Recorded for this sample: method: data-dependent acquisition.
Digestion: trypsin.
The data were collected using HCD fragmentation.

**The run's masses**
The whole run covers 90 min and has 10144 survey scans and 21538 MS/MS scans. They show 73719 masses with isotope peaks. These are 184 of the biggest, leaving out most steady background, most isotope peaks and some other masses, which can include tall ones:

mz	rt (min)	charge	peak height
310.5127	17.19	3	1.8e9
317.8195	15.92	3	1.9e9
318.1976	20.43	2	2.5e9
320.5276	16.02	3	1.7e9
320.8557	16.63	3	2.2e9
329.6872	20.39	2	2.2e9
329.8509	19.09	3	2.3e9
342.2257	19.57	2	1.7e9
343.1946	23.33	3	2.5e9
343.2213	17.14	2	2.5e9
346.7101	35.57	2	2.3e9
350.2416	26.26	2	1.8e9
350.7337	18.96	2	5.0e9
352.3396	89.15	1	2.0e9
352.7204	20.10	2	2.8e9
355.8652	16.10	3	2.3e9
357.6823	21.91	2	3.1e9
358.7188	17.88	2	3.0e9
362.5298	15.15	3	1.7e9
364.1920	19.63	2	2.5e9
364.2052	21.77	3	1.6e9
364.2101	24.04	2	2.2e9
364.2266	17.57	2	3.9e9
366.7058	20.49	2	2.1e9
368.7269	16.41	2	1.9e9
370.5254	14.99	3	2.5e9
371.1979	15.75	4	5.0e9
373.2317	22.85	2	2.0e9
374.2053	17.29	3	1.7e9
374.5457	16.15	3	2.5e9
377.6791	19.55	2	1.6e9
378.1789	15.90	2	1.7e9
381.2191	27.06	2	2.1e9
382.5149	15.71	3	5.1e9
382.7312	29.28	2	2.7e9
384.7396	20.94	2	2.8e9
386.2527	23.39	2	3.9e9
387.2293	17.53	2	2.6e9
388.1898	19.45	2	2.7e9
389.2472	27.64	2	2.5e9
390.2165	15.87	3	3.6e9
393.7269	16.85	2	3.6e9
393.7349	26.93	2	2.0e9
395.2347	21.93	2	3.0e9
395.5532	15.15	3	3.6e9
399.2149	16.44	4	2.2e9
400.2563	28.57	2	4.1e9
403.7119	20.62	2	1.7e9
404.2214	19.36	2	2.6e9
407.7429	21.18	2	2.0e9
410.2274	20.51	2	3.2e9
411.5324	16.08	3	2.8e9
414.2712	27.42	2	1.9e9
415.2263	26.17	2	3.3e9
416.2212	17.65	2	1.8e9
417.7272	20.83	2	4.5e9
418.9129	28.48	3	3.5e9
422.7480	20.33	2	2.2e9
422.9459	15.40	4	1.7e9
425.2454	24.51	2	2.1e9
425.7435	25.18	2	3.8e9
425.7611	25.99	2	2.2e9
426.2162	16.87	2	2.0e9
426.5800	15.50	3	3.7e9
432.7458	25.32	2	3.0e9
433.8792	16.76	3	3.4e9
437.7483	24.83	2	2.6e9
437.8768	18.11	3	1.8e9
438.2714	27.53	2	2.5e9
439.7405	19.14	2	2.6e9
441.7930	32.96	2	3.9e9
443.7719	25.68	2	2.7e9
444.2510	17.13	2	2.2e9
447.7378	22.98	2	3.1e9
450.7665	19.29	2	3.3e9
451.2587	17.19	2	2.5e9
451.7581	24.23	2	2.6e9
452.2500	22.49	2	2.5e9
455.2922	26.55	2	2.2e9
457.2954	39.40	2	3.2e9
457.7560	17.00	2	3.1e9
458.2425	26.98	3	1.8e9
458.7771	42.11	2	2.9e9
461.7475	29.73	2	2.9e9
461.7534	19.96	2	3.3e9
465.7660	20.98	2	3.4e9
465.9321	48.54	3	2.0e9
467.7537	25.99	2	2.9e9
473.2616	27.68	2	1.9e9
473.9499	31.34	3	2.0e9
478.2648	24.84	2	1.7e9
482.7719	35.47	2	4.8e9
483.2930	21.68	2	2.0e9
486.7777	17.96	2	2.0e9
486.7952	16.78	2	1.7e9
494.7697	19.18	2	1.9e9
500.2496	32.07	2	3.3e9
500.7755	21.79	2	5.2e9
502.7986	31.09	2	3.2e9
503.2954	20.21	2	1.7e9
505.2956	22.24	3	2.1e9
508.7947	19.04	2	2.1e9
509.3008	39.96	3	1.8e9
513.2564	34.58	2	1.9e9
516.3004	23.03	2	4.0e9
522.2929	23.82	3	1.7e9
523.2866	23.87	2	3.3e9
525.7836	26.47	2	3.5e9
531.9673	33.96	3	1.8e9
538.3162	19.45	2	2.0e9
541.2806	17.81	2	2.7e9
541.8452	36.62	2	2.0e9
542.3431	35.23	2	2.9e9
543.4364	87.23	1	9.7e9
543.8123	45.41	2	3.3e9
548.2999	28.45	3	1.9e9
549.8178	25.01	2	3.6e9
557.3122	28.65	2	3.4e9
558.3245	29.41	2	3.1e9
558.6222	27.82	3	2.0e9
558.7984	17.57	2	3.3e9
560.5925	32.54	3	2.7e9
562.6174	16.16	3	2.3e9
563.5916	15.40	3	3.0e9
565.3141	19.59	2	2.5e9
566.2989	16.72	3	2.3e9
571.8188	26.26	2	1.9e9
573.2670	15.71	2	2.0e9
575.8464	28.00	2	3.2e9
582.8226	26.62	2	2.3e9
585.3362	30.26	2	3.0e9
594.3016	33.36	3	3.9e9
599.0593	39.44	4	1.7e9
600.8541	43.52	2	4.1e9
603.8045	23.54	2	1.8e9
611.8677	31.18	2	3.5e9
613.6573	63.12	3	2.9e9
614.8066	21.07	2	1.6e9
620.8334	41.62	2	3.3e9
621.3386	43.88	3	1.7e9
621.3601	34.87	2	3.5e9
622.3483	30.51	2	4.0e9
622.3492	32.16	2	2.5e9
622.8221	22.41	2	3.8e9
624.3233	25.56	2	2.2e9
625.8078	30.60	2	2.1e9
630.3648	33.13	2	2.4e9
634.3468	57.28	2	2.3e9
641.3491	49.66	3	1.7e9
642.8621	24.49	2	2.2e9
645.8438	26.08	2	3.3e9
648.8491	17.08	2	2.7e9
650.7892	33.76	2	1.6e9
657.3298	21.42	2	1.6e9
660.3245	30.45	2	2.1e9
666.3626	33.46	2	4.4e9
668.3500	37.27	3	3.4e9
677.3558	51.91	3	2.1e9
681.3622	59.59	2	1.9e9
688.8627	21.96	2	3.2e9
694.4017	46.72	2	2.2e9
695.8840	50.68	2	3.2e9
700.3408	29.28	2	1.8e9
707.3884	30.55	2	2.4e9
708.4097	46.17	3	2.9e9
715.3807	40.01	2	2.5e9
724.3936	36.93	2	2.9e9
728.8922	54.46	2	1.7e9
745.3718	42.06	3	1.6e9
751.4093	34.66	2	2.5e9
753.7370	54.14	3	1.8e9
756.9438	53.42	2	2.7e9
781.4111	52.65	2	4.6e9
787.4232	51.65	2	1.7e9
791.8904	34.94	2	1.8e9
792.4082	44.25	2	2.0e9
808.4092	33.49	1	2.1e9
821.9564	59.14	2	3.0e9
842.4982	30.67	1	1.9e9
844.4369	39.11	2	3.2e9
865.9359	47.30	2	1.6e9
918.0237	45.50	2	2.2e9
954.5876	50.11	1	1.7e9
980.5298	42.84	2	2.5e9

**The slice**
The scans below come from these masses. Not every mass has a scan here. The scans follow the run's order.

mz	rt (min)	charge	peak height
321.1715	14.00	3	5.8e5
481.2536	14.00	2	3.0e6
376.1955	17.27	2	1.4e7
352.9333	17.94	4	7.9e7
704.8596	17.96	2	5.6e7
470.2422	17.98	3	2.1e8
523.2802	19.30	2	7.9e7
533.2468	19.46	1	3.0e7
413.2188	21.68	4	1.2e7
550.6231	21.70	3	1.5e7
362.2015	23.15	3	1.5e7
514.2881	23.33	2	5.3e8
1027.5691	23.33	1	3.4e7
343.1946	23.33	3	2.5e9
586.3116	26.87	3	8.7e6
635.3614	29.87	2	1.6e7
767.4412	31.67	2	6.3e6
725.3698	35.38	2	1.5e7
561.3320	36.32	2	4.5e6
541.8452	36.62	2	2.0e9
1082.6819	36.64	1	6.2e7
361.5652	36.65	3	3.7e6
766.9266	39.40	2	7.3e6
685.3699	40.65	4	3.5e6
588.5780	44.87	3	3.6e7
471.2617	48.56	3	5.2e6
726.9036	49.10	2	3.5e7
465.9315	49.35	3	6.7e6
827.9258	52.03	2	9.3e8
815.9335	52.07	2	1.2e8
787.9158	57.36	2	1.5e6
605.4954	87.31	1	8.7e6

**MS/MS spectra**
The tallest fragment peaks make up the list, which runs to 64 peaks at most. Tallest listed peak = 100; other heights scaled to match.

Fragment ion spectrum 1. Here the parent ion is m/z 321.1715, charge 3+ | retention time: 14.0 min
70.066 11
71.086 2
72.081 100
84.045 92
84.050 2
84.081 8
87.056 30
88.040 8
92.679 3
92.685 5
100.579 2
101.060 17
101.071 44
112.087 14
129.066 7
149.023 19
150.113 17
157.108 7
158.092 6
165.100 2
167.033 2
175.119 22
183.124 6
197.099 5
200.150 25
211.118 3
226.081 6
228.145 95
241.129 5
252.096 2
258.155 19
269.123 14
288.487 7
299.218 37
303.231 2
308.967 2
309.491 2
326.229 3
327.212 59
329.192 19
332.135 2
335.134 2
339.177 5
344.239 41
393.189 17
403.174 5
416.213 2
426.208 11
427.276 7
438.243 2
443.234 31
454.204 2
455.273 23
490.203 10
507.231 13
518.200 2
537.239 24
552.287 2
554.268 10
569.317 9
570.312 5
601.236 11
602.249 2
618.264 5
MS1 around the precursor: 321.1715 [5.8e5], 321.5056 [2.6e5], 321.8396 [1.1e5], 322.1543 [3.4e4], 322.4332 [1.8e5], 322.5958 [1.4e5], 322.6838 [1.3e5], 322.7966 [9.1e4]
What each peak is: 175.119: y1 +R, 393.189: y3 +AM(+15.99), 197.099: y3(2+), 507.231: y4 +N, 228.145: b2 +RA, 327.212: b3 +V, 455.273: b4 +Q, 569.317: b5 +N, 157.108: y1-H2O, 158.092: y1-NH3, 258.155: y2-CH4SO, 329.192: y3-CH4SO, 165.100: y3-CH4SO(2+), 443.234: y4-CH4SO, 490.203: y4-NH3, 618.264: y5-NH3, 211.118: b2-NH3, 438.243: b4-NH3, 552.287: b5-NH3, 200.150: a2, 299.218: a3, 427.276: a4, 72.081: immonium V, 84.045: immonium Q-NH3, 87.056: immonium N, 101.071: immonium Q, 112.087: immonium R-NH3
Suggested sequence: RAVQNAM(+15.99)R, probability 99%

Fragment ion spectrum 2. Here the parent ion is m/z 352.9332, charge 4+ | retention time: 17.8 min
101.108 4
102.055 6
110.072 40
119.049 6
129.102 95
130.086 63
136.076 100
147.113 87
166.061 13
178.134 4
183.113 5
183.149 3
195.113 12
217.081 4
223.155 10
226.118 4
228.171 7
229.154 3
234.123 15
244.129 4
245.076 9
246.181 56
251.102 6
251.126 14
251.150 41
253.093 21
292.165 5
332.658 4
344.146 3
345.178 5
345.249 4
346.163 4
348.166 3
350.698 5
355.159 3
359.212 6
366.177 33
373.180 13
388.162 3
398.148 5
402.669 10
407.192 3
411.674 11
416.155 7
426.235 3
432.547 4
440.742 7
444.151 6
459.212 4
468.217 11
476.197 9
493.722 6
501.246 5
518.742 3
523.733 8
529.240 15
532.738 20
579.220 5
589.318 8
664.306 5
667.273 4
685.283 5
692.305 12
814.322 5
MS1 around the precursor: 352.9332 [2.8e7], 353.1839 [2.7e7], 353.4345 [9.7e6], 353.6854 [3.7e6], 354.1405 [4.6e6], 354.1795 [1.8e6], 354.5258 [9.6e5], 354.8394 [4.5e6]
What each peak is: 147.113: y1 +K, 246.181: y2 +V, 345.249: y3 +V, 589.318: y5 +DE, 359.212: y6(2+) +K, 440.742: y7(2+) +Y, 432.547: y10(3+) +HDY, 251.150: b2 +LH, 366.177: b3 +D, 529.240: b4 +Y, 692.305: b5 +Y, 468.217: b7(2+) +KD, 532.738: b8(2+) +E, 129.102: y1-H2O, 130.086: y1-NH3, 228.171: y2-H2O, 229.154: y2-NH3, 350.698: y6-NH3(2+), 348.166: b3-H2O, 459.212: b7-H2O(2+), 523.733: b8-H2O(2+), 223.155: a2, 501.246: a4, 664.306: a5, 217.081: internal DE-CO, 244.129: internal KD, 245.076: internal DE, 253.093: internal HD, 292.165: internal YK, 344.146: internal DEV, 407.192: internal YKD, 416.155: internal HDY, 579.220: internal HDYY, 101.108: immonium K, 102.055: immonium E, 110.072: immonium H, 136.076: immonium Y
Suggested sequence: LHDYYKDEVVK, probability 99%

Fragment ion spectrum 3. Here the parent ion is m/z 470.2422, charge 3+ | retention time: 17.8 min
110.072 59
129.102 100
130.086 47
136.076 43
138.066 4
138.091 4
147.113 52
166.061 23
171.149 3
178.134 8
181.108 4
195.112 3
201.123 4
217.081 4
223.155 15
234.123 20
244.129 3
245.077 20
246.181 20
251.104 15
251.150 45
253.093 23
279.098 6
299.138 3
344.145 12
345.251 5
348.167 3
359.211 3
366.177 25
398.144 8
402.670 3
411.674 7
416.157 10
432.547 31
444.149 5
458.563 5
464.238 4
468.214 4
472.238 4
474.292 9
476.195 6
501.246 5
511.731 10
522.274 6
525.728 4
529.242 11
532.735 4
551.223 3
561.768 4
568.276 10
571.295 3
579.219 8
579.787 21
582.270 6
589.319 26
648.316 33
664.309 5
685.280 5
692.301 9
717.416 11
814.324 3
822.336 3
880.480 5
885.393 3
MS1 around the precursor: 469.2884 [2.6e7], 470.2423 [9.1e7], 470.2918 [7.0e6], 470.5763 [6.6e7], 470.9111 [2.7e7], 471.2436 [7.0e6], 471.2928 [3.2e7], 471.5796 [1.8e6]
The same neutral mass as scan 2, at another charge and at about the same time. The peaks in common include scan 2's b7(2+), b8(2+), y1, y2, y3, y5, y6(2+) and y10(3+).
What each peak is: 147.113: y1 +K, 246.181: y2 +V, 345.251: y3 +V, 474.292: y4 +E, 589.319: y5 +D, 717.416: y6 +K, 359.211: y6(2+), 880.480: y7 +Y, 522.274: y8(2+) +Y, 579.787: y9(2+) +D, 648.316: y10(2+) +H, 432.547: y10(3+), 251.150: b2 +LH, 366.177: b3 +D, 529.242: b4 +Y, 692.301: b5 +Y, 468.214: b7(2+) +KD, 532.735: b8(2+) +E, 582.270: b9(2+) +V, 129.102: y1-H2O, 130.086: y1-NH3, 348.167: b3-H2O, 223.155: a2, 501.246: a4, 664.309: a5, 464.238: precursor-H2O(3+), 217.081: internal DE-CO, 244.129: internal KD, 245.077: internal DE, 251.104: internal DY-CO, 253.093: internal HD, 279.098: internal DY, 344.145: internal DEV, 416.157: internal HDY, 472.238: internal KDEV, 579.219: internal HDYY, 110.072: immonium H, 136.076: immonium Y
Suggested sequence: LHDYYKDEVVK, probability 99%

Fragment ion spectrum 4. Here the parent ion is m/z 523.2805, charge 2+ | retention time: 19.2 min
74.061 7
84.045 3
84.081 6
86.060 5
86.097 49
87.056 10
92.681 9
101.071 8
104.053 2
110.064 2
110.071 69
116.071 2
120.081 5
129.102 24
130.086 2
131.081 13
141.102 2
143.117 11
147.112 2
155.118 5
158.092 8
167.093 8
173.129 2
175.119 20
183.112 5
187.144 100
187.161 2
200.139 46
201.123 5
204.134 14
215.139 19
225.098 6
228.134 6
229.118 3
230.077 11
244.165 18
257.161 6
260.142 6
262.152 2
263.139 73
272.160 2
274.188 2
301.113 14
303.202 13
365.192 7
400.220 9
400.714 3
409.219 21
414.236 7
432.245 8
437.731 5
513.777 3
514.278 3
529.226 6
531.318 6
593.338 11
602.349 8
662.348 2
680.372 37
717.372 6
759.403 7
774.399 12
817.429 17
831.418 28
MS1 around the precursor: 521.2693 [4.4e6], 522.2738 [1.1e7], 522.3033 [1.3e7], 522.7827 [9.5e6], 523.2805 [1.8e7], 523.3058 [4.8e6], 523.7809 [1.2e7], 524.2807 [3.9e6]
What each peak is: 147.112: y1 +K, 432.245: y3 +E(+57.02)V, 531.318: y4 +V, 602.349: y5 +A, 717.372: y6 +D, 831.418: y7 +N, 215.139: b2 +TL, 129.102: y1-H2O, 130.086: y1-NH3, 414.236: y3-H2O, 74.061: a1, 187.144: a2, 514.278: precursor-H2O(2+), 301.113: internal NDA, 84.081: immonium K-NH3, 86.097: immonium L/I, 87.056: immonium N
Suggested sequence: TLNDAVE(+57.02)VK, probability 25%; or TLNDAVEVK(+57.02), probability 5%

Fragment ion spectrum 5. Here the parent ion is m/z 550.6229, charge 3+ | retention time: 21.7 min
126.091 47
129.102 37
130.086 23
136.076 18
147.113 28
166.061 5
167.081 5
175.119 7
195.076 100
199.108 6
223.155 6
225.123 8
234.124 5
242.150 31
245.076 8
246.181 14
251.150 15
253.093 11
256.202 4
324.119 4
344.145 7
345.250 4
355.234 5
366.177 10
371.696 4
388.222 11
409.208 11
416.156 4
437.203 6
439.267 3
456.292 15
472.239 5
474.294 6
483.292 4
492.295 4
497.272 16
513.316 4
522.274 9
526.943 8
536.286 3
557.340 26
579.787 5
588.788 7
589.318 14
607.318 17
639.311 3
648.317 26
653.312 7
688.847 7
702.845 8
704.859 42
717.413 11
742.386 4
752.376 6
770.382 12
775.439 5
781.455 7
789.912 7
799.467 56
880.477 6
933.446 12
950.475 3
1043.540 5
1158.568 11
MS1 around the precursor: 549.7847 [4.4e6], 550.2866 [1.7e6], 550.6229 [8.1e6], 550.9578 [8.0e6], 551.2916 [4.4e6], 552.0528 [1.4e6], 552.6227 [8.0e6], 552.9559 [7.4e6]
Relative to scan 3, the neutral mass is about 241.14 Da heavier. The peaks in common include scan 3's y3, y4, y5, y6, y7, y8(2+), y9(2+) and y10(2+). Shifted by that mass, divided by the ion's charge: that scan's b2 to 492.295 (b4 here), b3 to 607.318 (b5 here), b4 to 770.382 (b6 here), b5 to 933.446 (b7 here), b7(2+) to 588.788 (b9(2+) here).
What each peak is: 147.113: y1 +K, 246.181: y2 +V, 345.250: y3 +V, 474.294: y4 +E, 589.318: y5 +D, 717.413: y6 +K, 880.477: y7 +Y, 1043.540: y8 +Y, 522.274: y8(2+), 1158.568: y9 +D, 579.787: y9(2+), 648.317: y10(2+) +H, 704.859: y11(2+) +L, 242.150: b2 +(+42.01)-AK, 355.234: b3 +L, 492.295: b4 +H, 607.318: b5 +D, 770.382: b6 +Y, 933.446: b7 +Y, 588.788: b9(2+) +KD, 653.312: b10(2+) +E, 702.845: b11(2+) +V, 752.376: b12(2+) +V, 129.102: y1-H2O, 130.086: y1-NH3, 639.311: y10-H2O(2+), 225.123: b2-NH3, 742.386: a6, 223.155: internal LH-CO, 245.076: internal DE, 251.150: internal LH, 253.093: internal HD, 344.145: internal DEV, 366.177: internal LHD, 416.156: internal HDY, 472.239: internal KDEV, 136.076: immonium Y
Suggested sequence: (+42.01)-AKLHDYYKDEVVK, probability 85%; or AK(+42.01)LHDYYKDEVVK, probability 15%

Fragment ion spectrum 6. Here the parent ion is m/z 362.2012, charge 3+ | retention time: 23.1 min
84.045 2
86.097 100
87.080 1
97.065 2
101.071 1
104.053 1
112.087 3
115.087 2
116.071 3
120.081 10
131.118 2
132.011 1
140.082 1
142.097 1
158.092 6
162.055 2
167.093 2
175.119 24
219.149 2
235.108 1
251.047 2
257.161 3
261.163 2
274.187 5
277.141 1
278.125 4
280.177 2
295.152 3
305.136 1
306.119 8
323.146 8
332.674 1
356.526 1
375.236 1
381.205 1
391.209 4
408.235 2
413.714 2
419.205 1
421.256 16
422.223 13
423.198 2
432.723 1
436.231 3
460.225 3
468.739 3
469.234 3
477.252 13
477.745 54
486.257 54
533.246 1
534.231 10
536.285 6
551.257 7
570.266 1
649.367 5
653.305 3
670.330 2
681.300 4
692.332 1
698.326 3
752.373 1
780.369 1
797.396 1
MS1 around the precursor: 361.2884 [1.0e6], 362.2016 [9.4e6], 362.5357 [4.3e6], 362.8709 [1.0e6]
What each peak is: 175.119: y1 +R, 274.187: y2 +V, 421.256: y3 +F, 536.285: y4 +D, 649.367: y5 +I, 422.223: y6(2+) +H(+57.02), 486.257: y7(2+) +Q, 436.231: b3 +LQH(+57.02), 332.674: b5(2+) +ID, 158.092: y1-NH3, 257.161: y2-NH3, 413.714: y6-NH3(2+), 477.252: y7-H2O(2+), 477.745: y7-NH3(2+), 419.205: b3-NH3, 408.235: a3, 356.526: precursor-NH3(3+), 295.152: internal QH(+57.02)-CO, 323.146: internal QH(+57.02), 423.198: internal H(+57.02)ID, 551.257: internal QH(+57.02)ID, 570.266: internal H(+57.02)IDF, 84.045: immonium Q-NH3, 86.097: immonium L/I, 101.071: immonium Q, 112.087: immonium R-NH3, 120.081: immonium F
Suggested sequence: LQH(+57.02)IDFVR, probability 90%

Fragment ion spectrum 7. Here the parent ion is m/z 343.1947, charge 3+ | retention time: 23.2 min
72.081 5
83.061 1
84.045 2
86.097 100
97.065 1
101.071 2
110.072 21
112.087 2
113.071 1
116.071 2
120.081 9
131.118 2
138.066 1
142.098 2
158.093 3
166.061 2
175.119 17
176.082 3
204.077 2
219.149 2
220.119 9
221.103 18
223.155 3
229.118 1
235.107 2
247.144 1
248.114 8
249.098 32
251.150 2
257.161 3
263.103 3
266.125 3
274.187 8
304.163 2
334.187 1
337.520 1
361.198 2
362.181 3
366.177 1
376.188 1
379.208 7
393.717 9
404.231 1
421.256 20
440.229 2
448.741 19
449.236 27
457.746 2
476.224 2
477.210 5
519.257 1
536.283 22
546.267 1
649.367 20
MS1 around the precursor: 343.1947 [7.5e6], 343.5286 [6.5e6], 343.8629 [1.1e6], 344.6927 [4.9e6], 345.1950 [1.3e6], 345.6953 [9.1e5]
Against scan 6, the neutral mass is about 57.02 Da lighter. Shared peaks include scan 6's y1, y2, y3, y4 and y5. Moved by the same mass, divided by the ion's charge: that scan's b3 to 379.208, b5(2+) to 304.163, y6(2+) to 393.717, y7(2+) to 457.746.
What each peak is: 175.119: y1 +R, 274.187: y2 +V, 421.256: y3 +F, 536.283: y4 +D, 649.367: y5 +I, 393.717: y6(2+) +H, 457.746: y7(2+) +Q, 379.208: b3 +LQH, 304.163: b5(2+) +ID, 158.093: y1-NH3, 257.161: y2-NH3, 404.231: y3-NH3, 519.257: y4-NH3, 448.741: y7-H2O(2+), 449.236: y7-NH3(2+), 361.198: b3-H2O, 362.181: b3-NH3, 337.520: precursor-NH3(3+), 219.149: internal FV-CO, 223.155: internal HI-CO, 229.118: internal ID, 235.107: internal DF-CO, 247.144: internal FV, 251.150: internal HI, 263.103: internal DF, 266.125: internal QH, 366.177: internal HID, 376.188: internal IDF, 72.081: immonium V, 84.045: immonium Q-NH3, 86.097: immonium L/I, 101.071: immonium Q, 110.072: immonium H, 112.087: immonium R-NH3, 120.081: immonium F
Suggested sequence: LQHIDFVR, probability 99%

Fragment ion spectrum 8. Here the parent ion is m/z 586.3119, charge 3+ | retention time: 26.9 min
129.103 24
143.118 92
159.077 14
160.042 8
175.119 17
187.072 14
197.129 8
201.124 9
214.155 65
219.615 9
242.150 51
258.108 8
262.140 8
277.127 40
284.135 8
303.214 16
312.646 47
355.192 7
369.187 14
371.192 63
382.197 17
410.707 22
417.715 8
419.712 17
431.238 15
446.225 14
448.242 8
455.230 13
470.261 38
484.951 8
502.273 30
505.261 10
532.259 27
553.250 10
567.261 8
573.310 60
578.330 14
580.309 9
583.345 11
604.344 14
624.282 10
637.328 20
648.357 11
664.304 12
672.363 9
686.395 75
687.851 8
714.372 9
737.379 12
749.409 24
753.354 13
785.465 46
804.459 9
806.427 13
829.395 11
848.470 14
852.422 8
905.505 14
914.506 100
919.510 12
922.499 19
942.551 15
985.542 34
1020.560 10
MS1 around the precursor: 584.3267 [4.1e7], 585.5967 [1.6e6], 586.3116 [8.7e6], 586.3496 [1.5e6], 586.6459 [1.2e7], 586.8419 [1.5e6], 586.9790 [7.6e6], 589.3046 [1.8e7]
What each peak is: 262.140: y2 +DK, 448.242: y4 +SV, 648.357: y6 +SL, 749.409: y7 +T, 848.470: y8 +V, 919.510: y9 +A, 1020.560: y10 +T, 219.615: b3(2+) +RSH(+57.02), 553.250: b4 +D, 277.127: b4(2+), 624.282: b5 +A, 312.646: b5(2+), 737.379: b6 +L, 369.187: b6(2+), 419.712: b7(2+) +T, 455.230: b8(2+) +A, 129.103: y1-H2O, 502.273: y10-NH3(2+), 410.707: b7-H2O(2+), 446.225: b8-H2O(2+), 580.309: precursor-H2O(3+)
Suggested sequence: RSH(+57.02)DALTAVTSLSVDK, probability 45%; or (+57.02)-RSHDALTAVTSLSVDK, probability 20%

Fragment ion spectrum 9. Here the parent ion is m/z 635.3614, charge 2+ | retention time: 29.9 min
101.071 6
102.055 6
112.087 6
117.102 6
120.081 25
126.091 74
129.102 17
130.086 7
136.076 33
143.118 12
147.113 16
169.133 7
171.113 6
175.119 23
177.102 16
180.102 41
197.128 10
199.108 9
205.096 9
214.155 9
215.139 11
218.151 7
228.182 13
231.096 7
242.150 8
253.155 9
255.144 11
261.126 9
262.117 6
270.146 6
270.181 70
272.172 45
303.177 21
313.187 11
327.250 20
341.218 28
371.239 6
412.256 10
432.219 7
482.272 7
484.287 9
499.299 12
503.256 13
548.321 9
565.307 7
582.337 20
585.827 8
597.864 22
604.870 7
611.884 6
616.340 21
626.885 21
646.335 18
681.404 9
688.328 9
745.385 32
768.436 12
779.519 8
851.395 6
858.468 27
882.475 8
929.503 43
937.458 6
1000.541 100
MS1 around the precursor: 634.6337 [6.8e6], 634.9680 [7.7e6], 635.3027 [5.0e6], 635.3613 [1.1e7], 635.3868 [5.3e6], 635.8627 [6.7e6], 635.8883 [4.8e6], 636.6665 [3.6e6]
What each peak is: 175.119: y1 +R, 303.177: y2 +Q, 432.219: y3 +E, 503.256: y4 +A, 616.340: y5 +L, 745.385: y6 +E, 858.468: y7 +L, 929.503: y8 +A, 1000.541: y9 +A, 585.827: y10(2+) +K(+42.01), 270.181: b2 +VK(+42.01), 341.218: b3 +A, 412.256: b4 +A, 253.155: b2-NH3, 313.187: internal K(+42.01)AA, 101.071: immonium Q, 102.055: immonium E, 112.087: immonium R-NH3, 126.091: immonium K(ac)-NH3, 143.118: immonium K(ac)
Suggested sequence: VK(+42.01)AALELAEQR, probability 90%

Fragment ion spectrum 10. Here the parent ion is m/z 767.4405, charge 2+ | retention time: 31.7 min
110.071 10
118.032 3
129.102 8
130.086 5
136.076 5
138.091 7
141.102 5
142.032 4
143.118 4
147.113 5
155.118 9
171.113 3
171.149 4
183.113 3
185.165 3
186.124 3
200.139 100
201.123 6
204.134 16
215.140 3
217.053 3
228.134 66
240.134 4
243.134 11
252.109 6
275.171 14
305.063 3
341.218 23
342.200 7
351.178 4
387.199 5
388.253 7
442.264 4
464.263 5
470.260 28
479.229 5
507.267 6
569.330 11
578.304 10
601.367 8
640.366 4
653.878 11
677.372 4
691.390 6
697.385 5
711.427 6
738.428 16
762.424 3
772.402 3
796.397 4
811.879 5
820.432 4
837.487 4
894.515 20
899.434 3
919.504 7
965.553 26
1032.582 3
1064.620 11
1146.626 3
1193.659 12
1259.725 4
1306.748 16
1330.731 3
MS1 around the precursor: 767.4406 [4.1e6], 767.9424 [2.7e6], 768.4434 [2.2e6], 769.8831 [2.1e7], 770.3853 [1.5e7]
What each peak is: -
Suggested sequence: unidentified

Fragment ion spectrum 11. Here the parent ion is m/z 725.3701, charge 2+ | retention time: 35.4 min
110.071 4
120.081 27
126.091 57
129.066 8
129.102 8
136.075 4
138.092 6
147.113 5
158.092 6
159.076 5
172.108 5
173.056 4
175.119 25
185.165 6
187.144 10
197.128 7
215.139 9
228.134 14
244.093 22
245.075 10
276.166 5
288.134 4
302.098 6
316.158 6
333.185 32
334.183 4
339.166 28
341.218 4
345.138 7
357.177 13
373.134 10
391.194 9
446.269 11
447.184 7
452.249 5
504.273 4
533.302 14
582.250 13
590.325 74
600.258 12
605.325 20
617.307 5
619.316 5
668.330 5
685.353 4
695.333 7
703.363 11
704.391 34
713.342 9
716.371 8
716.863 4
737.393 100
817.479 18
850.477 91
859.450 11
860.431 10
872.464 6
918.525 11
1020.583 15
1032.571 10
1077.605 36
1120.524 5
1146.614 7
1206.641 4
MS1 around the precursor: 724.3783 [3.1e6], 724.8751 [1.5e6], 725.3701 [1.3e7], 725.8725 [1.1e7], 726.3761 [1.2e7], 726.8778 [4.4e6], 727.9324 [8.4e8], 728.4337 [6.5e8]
What each peak is: 175.119: y1 +R, 276.166: y2 +T, 333.185: y3 +G, 446.269: y4 +I, 533.302: y5 +S, 590.325: y6 +G, 737.393: y7 +F, 850.477: y8 +L, 1020.583: y9 +K(+42.01), 1077.605: y10 +G, 1206.641: y11 +E, 129.066: b2 +AG, 244.093: b3 +D, 373.134: b4 +E, 600.258: b6 +GK(+42.01), 713.342: b7 +L, 357.177: b7(2+), 158.092: y1-NH3, 316.158: y3-NH3, 582.250: b6-H2O, 695.333: b7-H2O, 345.138: a4, 685.353: a7, 716.371: precursor-H2O(2+), 716.863: precursor-NH3(2+), 159.076: internal GT, 173.056: internal GD, 228.134: internal GK(+42.01), 245.075: internal DE, 302.098: internal GDE, 341.218: internal GK(+42.01)L, 120.081: immonium F, 126.091: immonium K(ac)-NH3
Suggested sequence: AGDEGK(+42.01)LFGSIGTR, probability 90%

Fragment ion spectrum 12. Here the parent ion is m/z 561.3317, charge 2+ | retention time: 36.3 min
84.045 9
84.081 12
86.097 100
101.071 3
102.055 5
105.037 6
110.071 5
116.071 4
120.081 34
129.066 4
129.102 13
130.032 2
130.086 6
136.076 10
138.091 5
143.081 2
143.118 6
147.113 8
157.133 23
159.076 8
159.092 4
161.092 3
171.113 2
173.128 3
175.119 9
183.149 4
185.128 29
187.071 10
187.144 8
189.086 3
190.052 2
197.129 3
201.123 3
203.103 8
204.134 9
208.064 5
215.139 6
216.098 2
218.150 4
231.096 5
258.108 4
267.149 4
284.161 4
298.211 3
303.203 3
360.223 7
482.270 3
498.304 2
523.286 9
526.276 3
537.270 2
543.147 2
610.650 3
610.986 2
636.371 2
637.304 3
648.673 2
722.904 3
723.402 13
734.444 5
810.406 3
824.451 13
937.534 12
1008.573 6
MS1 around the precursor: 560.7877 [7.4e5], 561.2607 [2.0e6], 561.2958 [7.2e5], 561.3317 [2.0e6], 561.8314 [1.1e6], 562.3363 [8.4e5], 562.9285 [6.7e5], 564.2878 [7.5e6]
What each peak is: 147.113: y1 +K, 204.134: y2 +G, 303.203: y3 +V, 360.223: y4 +G, 523.286: y5 +Y, 636.371: y6 +I, 723.402: y7 +S, 824.451: y8 +T, 937.534: y9 +L, 1008.573: y10 +A, 185.128: b2 +IA, 298.211: b3 +L, 129.102: y1-H2O, 130.086: y1-NH3, 157.133: a2, 161.092: internal TS-CO, 173.128: internal SI-CO, 187.144: internal LT-CO, 189.086: internal TS, 197.129: internal LT-H2O, 201.123: internal SI, 215.139: internal LT, 84.081: immonium K-NH3, 86.097: immonium L/I, 136.076: immonium Y
Suggested sequence: IALTSIYGVGK, probability 99%

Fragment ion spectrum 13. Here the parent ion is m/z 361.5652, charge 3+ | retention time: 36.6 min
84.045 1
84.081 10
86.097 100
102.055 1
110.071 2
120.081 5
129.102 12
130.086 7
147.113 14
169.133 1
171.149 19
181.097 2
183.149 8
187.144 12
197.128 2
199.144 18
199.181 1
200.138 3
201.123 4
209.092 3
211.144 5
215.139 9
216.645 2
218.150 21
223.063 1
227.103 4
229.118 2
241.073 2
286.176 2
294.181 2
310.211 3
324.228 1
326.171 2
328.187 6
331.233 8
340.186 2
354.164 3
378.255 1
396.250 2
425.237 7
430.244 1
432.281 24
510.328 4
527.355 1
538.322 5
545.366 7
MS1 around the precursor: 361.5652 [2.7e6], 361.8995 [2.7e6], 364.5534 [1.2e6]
What each peak is: 147.113: y1 +K, 218.150: y2 +A, 331.233: y3 +L, 432.281: y4 +T, 216.645: y4(2+), 545.366: y5 +I, 378.255: y7(2+) +PL, 199.144: b2 +VV, 328.187: b3 +E, 425.237: b4 +P, 538.322: b5 +L, 129.102: y1-H2O, 130.086: y1-NH3, 200.138: y2-H2O, 201.123: y2-NH3, 527.355: y5-H2O, 171.149: a2, 510.328: a5, 183.149: internal PL-CO, 187.144: internal IT-CO, 197.128: internal IT-H2O, 209.092: internal EP-H2O, 211.144: internal PL, 215.139: internal IT, 227.103: internal EP, 229.118: internal VE, 286.176: internal TLA, 324.228: internal PLI, 326.171: internal VEP, 340.186: internal EPL, 84.045: immonium E-H2O, 84.081: immonium K-NH3, 86.097: immonium L/I, 102.055: immonium E
Suggested sequence: VVEPLITLAK, probability 99%

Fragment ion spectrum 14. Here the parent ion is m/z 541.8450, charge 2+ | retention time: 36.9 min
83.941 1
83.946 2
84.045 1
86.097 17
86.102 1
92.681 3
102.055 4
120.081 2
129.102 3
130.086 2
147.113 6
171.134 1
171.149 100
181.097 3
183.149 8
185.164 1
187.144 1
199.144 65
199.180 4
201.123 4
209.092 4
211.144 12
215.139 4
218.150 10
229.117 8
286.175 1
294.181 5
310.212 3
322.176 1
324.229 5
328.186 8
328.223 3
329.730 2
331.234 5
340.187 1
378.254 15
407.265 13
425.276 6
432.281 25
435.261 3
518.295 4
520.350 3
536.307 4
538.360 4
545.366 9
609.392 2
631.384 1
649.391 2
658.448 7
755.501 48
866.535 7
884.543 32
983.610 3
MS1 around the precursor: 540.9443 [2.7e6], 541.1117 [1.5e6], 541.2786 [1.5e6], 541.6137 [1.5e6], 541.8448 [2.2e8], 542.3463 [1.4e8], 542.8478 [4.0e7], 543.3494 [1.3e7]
The same neutral mass as scan 13, at another charge and at about the same time. Shared peaks include scan 13's b2, b3, y1, y2, y3, y4, y5 and y7(2+).
What each peak is: 147.113: y1 +K, 218.150: y2 +A, 331.234: y3 +L, 432.281: y4 +T, 545.366: y5 +I, 658.448: y6 +L, 329.730: y6(2+), 755.501: y7 +P, 378.254: y7(2+), 884.543: y8 +E, 983.610: y9 +V, 199.144: b2 +VV, 328.186: b3 +E, 129.102: y1-H2O, 130.086: y1-NH3, 201.123: y2-NH3, 866.535: y8-H2O, 171.149: a2, 183.149: internal PL-CO, 187.144: internal IT-CO, 211.144: internal PL, 215.139: internal IT, 229.117: internal VE, 286.175: internal TLA, 310.212: internal LIT-H2O, 322.176: internal EPL-H2O, 324.229: internal PLI, 328.223: internal LIT, 340.187: internal EPL, 425.276: internal PLIT, 538.360: internal PLITL, 609.392: internal PLITLA, 84.045: immonium E-H2O, 86.097: immonium L/I, 102.055: immonium E
Suggested sequence: VVEPLITLAK, probability 99%

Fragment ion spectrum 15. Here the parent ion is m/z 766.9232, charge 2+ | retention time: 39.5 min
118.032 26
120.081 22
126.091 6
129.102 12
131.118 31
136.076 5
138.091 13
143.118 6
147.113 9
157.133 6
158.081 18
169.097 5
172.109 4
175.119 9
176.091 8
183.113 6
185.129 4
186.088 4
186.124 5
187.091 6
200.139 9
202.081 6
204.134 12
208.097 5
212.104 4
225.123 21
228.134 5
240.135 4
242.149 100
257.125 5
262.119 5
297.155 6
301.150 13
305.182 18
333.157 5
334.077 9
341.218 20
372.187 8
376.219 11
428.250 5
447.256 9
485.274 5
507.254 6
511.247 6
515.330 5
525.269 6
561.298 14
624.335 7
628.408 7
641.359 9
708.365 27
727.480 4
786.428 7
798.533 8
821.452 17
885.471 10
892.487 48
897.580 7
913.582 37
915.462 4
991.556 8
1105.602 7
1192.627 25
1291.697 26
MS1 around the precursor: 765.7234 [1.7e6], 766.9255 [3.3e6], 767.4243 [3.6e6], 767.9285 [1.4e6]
What each peak is: 147.113: y1 +K, 204.134: y2 +G, 305.182: y3 +T, 376.219: y4 +A, 447.256: y5 +A, 561.298: y6 +N, 708.365: y7 +F, 821.452: y8 +I, 892.487: y9 +A, 991.556: y10 +V, 1105.602: y11 +N, 1192.627: y12 +S, 1291.697: y13 +V, 242.149: b2 +IQ, 341.218: b3 +V, 428.250: b4 +S, 641.359: b6 +NV, 129.102: y1-H2O, 186.124: y2-H2O, 225.123: b2-NH3, 525.269: b5-NH3, 624.335: b6-NH3, 157.133: internal AI-CO, 185.129: internal AI, 186.088: internal NA, 200.139: internal QV-CO, 202.081: internal SN, 228.134: internal QV, 257.125: internal NAA, 262.119: internal FN, 301.150: internal VSN, 333.157: internal FNA, 372.187: internal SNVA, 120.081: immonium F
Suggested sequence: IQVSNVAIFNAATGK, probability 99%

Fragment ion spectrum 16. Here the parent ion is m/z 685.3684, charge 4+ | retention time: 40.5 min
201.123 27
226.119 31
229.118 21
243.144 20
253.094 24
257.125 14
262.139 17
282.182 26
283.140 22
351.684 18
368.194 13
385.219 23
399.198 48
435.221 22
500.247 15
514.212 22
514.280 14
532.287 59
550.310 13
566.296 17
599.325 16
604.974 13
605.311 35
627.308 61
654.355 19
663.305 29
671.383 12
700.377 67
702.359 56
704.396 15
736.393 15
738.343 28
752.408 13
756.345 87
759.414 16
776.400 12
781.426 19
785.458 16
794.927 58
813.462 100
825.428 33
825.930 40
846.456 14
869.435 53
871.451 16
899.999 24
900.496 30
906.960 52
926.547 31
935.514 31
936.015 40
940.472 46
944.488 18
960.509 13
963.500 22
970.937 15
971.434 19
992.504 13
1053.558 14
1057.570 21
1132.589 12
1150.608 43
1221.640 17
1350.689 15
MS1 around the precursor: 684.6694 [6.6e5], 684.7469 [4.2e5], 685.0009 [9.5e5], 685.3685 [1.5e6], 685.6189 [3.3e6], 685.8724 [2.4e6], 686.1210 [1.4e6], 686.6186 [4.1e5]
What each peak is: 262.139: y2 +DK, 399.198: y3 +H, 627.308: y5 +LD, 756.345: y6 +E, 869.435: y7 +I, 435.221: y7(2+), 940.472: y8 +A, 1053.558: y9 +L, 1150.608: y10 +P, 1221.640: y11 +A, 1350.689: y12 +E, 825.428: y15(2+) +GGK(+57.02), 906.960: y16(2+) +Y, 604.974: y16(3+), 963.500: y17(2+) +I, 736.393: y20(3+) +PAI, 257.125: b3 +AAN, 385.219: b4 +K, 532.287: b5 +F, 700.377: b7 +PA, 813.462: b8 +I, 926.547: b9 +I, 759.414: b14(2+), 794.927: b15(2+) +A, 899.999: b17(2+) +PL, 935.514: b18(2+) +A, 738.343: y6-H2O, 1132.589: y10-H2O, 368.194: b4-NH3, 514.280: b5-H2O, 201.123: internal LD-CO, 229.118: internal LD, 243.144: internal NK, 253.094: internal DH, 282.182: internal PAI, 825.930: y15(2+)+i, 900.496: b17(2+)+i, 936.015: b18(2+)+i
Suggested sequence: AANKFPAIIYGGK(+57.02)EAPLAIELDHDK, probability 65%; or AANKFPAIIYGGKE(+57.02)APLAIELDHDK, probability 5%

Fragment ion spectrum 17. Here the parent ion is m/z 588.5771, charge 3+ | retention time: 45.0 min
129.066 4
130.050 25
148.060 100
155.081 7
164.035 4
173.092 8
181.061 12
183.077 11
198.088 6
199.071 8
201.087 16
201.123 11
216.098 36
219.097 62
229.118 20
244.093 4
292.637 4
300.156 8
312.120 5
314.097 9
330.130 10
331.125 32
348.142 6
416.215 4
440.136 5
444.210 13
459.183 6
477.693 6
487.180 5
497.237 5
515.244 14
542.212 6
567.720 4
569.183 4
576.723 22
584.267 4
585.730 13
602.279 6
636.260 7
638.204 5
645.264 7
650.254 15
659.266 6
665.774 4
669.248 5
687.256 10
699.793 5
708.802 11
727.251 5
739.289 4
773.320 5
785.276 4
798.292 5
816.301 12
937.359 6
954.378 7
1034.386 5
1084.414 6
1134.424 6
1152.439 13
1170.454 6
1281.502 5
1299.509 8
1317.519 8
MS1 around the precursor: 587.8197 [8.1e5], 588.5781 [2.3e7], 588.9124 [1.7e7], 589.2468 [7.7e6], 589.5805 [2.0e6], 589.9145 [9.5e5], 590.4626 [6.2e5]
What each peak is: 148.060: y1 +E, 219.097: y2 +A, 348.142: y3 +E, 1034.386: y9, 216.098: b2 +SQ, 331.125: b3 +D, 444.210: b4 +L, 515.244: b5 +A, 602.279: b6 +S, 954.378: b9 +QAE(+23.96), 1170.454: b11 +ES, 1317.519: b12 +F, 130.050: y1-H2O, 201.087: y2-H2O, 330.130: y3-H2O, 198.088: b2-H2O, 199.071: b2-NH3, 314.097: b3-NH3, 497.237: b5-H2O, 584.267: b6-H2O, 1152.439: b11-H2O, 1299.509: b12-H2O, 416.215: a4, 201.123: internal DL-CO, 229.118: internal DL, 244.093: internal QD, 300.156: internal DLA, 440.136: internal SQAE(+23.96)
Suggested sequence: SQDLASQAEESFVEAE with an aluminium ion in place of three protons (+23.958 Da) (unlocalised), probability 90%

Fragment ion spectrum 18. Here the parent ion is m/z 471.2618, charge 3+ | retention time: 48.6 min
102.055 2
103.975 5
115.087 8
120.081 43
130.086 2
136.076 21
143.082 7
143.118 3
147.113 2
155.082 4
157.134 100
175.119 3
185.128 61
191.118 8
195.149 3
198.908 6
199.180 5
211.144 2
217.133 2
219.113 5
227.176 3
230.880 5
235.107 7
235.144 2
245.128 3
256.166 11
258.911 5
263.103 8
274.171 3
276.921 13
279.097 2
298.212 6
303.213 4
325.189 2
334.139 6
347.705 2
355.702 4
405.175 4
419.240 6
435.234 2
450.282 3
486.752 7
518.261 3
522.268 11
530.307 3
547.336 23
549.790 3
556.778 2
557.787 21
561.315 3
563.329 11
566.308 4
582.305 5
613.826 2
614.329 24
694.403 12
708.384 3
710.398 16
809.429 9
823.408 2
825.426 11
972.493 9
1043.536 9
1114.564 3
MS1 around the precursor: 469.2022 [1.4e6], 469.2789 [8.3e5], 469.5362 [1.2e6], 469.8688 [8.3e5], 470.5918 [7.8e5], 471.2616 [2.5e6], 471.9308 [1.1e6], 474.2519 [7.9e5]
What each peak is: -
Suggested sequence: no confident match

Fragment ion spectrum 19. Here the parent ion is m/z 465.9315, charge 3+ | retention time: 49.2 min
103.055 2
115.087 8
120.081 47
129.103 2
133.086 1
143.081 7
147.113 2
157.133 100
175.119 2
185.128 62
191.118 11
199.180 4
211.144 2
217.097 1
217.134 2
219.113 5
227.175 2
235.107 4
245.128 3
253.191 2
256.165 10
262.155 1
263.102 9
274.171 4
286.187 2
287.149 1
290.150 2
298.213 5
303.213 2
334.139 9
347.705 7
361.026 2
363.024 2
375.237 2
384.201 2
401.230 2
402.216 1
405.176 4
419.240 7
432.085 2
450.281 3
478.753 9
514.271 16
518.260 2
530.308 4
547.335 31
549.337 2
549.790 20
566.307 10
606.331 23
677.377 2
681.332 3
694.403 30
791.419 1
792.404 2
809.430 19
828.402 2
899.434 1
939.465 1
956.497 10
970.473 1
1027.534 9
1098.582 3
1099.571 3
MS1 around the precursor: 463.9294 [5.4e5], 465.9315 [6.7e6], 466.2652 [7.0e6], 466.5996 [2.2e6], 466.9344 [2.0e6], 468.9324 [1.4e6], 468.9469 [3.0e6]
What each peak is: 147.113: y1 +K, 303.213: y2 +R, 450.281: y3 +F, 547.335: y4 +P, 274.171: y4(2+), 694.403: y5 +F, 347.705: y5(2+), 809.430: y6 +D, 956.497: y7 +F, 478.753: y7(2+), 1027.534: y8 +A, 514.271: y8(2+), 1098.582: y9 +A, 549.790: y9(2+), 606.331: y10(2+) +L, 185.128: b2 +AL, 298.213: b3 +L, 129.103: y1-H2O, 286.187: y2-NH3, 217.134: y3-NH3(2+), 530.308: y4-NH3, 677.377: y5-NH3, 791.419: y6-H2O, 792.404: y6-NH3, 939.465: y7-NH3, 157.133: a2, 115.087: internal AA-CO, 143.081: internal AA, 191.118: internal AF-CO, 199.180: internal LL-CO, 219.113: internal AF, 227.175: internal LL, 235.107: internal FD-CO, 245.128: internal FP, 256.165: internal LAA, 263.102: internal FD, 290.150: internal AAF, 334.139: internal AFD, 401.230: internal PFR, 405.176: internal AAFD, 120.081: immonium F
Suggested sequence: ALLAAFDFPFRK, probability 99%

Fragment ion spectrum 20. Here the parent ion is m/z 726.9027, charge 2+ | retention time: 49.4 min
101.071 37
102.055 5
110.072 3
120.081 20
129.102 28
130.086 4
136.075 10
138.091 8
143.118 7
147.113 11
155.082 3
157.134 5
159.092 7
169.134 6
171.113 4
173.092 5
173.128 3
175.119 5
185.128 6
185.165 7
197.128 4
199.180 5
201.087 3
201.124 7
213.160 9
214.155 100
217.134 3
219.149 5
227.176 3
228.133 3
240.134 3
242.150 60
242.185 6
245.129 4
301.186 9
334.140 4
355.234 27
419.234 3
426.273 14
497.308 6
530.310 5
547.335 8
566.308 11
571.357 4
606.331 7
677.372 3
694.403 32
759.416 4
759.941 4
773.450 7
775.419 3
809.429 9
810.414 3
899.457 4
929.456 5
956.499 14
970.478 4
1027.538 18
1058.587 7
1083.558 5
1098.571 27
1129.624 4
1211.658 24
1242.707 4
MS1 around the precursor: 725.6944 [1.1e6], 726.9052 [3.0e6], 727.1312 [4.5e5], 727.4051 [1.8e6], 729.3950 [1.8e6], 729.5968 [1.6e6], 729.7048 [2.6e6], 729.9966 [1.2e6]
Relative to scan 19, this peptide measures about 57.02 Da heavier. The peaks in common include that scan's y1, y4, y5, y6, y7, y8, y9 and y10(2+). Shifted by that mass: scan 19's b2 to 242.150, b3 to 355.234.
What each peak is: 147.113: y1 +K, 547.335: y4 +PFR, 694.403: y5 +F, 809.429: y6 +D, 956.499: y7 +F, 1027.538: y8 +A, 1098.571: y9 +A, 1211.658: y10 +L, 606.331: y10(2+), 242.150: b2 +(+57.02)-AL, 355.234: b3 +L, 426.273: b4 +A, 497.308: b5 +A, 129.102: y1-H2O, 130.086: y1-NH3, 530.310: y4-NH3, 677.372: y5-NH3, 101.071: a1, 214.155: a2, 157.134: internal LA-CO, 185.128: internal LA, 199.180: internal LL-CO, 217.134: internal FP-CO, 227.176: internal LL, 245.129: internal FP, 334.140: internal AFD, 120.081: immonium F
Suggested sequence: (+57.02)-ALLAAFDFPFRK, probability 70%

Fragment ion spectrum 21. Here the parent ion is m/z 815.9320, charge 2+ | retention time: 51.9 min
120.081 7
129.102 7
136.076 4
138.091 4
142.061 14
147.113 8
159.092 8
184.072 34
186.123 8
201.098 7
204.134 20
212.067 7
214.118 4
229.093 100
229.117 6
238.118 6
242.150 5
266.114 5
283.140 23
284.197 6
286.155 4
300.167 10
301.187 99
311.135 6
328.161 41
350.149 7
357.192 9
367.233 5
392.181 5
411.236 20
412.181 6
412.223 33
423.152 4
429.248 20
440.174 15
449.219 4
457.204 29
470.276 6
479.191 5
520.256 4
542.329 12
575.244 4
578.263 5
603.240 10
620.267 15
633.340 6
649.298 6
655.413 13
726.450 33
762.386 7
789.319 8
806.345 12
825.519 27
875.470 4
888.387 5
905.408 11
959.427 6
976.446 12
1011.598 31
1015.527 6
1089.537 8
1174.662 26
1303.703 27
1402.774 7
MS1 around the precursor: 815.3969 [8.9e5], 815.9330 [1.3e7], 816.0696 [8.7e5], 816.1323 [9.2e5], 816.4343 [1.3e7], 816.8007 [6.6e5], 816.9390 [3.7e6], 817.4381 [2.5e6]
What each peak is: 147.113: y1 +K, 204.134: y2 +G, 301.187: y3 +P, 429.248: y4 +Q, 542.329: y5 +I, 655.413: y6 +L, 726.450: y7 +A, 825.519: y8 +V, 1011.598: y9 +W, 1174.662: y10 +Y, 1303.703: y11 +E, 1402.774: y12 +V, 229.093: b2 +(+57.02)-GN, 328.161: b3 +V, 457.204: b4 +E, 620.267: b5 +Y, 806.345: b6 +W, 905.408: b7 +V, 976.446: b8 +A, 1089.537: b9 +L, 129.102: y1-H2O, 186.123: y2-H2O, 411.236: y4-H2O, 412.223: y4-NH3, 212.067: b2-NH3, 311.135: b3-NH3, 440.174: b4-NH3, 603.240: b5-NH3, 789.319: b6-NH3, 888.387: b7-NH3, 959.427: b8-NH3, 201.098: a2, 300.167: a3, 214.118: internal NV, 229.117: internal VE, 242.150: internal IQ, 283.140: internal QPG, 284.197: internal VAL, 286.155: internal WV, 350.149: internal YW, 357.192: internal WVA, 392.181: internal VEY, 449.219: internal YWV, 470.276: internal WVAL, 479.191: internal EYW, 520.256: internal YWVA, 578.263: internal VEYW, 136.076: immonium Y, 159.092: immonium W
Suggested sequence: (+57.02)-GNVEYWVALIQPGK, probability 45%

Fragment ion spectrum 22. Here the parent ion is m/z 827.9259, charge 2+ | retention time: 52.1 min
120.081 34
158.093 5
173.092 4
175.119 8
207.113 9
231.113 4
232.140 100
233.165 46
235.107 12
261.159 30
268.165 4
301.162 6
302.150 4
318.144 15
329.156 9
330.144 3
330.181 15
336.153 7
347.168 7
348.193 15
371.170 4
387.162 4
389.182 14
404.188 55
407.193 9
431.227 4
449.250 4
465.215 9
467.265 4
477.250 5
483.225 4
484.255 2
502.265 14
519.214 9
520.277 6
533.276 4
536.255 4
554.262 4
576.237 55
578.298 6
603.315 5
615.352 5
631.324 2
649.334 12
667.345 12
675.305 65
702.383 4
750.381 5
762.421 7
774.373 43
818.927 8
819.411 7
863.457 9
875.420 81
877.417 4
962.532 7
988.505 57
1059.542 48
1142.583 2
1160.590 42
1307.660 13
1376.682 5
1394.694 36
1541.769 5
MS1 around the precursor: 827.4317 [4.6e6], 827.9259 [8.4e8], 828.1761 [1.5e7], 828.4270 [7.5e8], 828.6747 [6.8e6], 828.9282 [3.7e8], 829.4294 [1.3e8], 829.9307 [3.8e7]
What each peak is: -
Suggested sequence: none found

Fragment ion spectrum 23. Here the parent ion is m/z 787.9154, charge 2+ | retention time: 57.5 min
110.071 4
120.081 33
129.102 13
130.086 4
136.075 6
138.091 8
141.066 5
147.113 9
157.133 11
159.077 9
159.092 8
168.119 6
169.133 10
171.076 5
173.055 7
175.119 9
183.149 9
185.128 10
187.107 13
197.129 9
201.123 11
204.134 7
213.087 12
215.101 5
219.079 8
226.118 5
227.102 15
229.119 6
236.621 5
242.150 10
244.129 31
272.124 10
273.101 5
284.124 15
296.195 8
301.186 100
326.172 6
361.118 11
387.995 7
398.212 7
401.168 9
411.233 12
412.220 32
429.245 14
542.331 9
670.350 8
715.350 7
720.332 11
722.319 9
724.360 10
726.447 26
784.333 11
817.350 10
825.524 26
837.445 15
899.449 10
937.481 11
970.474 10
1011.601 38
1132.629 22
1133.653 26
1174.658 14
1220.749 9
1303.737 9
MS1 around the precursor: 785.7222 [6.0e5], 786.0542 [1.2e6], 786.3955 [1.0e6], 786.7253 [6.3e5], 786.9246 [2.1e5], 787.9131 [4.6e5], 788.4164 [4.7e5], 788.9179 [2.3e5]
What each peak is: 147.113: y1 +K, 204.134: y2 +G, 301.186: y3 +P, 429.245: y4 +Q, 542.331: y5 +I, 726.447: y7 +AL, 825.524: y8 +V, 1011.601: y9 +W, 1174.658: y10 +Y, 173.055: b2 +GN(+0.98), 272.124: b3 +V, 401.168: b4 +E, 129.102: y1-H2O, 130.086: y1-NH3, 187.107: y2-NH3, 411.233: y4-H2O, 412.220: y4-NH3, 244.129: a3, 157.133: internal AL-CO, 185.128: internal AL, 201.123: internal VE-CO, 215.101: internal N(+0.98)V, 226.118: internal QP, 229.119: internal VE, 242.150: internal IQ, 136.075: immonium Y, 159.092: immonium W
Suggested sequence: GN(+0.98)VEYWVALIQPGK, probability 98%

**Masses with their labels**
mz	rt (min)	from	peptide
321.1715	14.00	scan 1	RAVQNAM(+15.99)R
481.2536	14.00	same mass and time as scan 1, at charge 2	RAVQNAM(+15.99)R
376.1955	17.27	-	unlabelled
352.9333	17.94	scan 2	LHDYYKDEVVK
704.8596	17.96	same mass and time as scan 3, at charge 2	LHDYYKDEVVK
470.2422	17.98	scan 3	LHDYYKDEVVK
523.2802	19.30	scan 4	TLNDAVE(+57.02)VK (only a guess)
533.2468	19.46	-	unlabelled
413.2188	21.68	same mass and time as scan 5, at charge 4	(+42.01)-AKLHDYYKDEVVK (site uncertain)
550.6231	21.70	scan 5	(+42.01)-AKLHDYYKDEVVK (site uncertain)
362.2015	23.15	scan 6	LQH(+57.02)IDFVR
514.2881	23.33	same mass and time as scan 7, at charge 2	LQHIDFVR
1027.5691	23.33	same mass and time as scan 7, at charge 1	LQHIDFVR
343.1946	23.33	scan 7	LQHIDFVR
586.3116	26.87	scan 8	RSH(+57.02)DALTAVTSLSVDK (only a guess)
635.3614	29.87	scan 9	VK(+42.01)AALELAEQR
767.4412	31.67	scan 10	unlabelled
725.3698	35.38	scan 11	AGDEGK(+42.01)LFGSIGTR
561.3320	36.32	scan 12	IALTSIYGVGK
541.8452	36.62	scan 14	VVEPLITLAK
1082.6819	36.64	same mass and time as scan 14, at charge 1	VVEPLITLAK
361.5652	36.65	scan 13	VVEPLITLAK
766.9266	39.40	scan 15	IQVSNVAIFNAATGK
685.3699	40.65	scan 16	AANKFPAIIYGGK(+57.02)EAPLAIELDHDK (uncertain)
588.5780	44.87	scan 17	SQDLASQAEESFVEAE with an aluminium ion in place of three protons (+23.958 Da) (unlocalised)
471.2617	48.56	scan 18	unlabelled
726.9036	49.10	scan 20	(+57.02)-ALLAAFDFPFRK (uncertain)
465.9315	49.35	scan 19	ALLAAFDFPFRK
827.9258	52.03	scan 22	unlabelled
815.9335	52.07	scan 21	(+57.02)-GNVEYWVALIQPGK (only a guess)
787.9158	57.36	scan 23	GN(+0.98)VEYWVALIQPGK
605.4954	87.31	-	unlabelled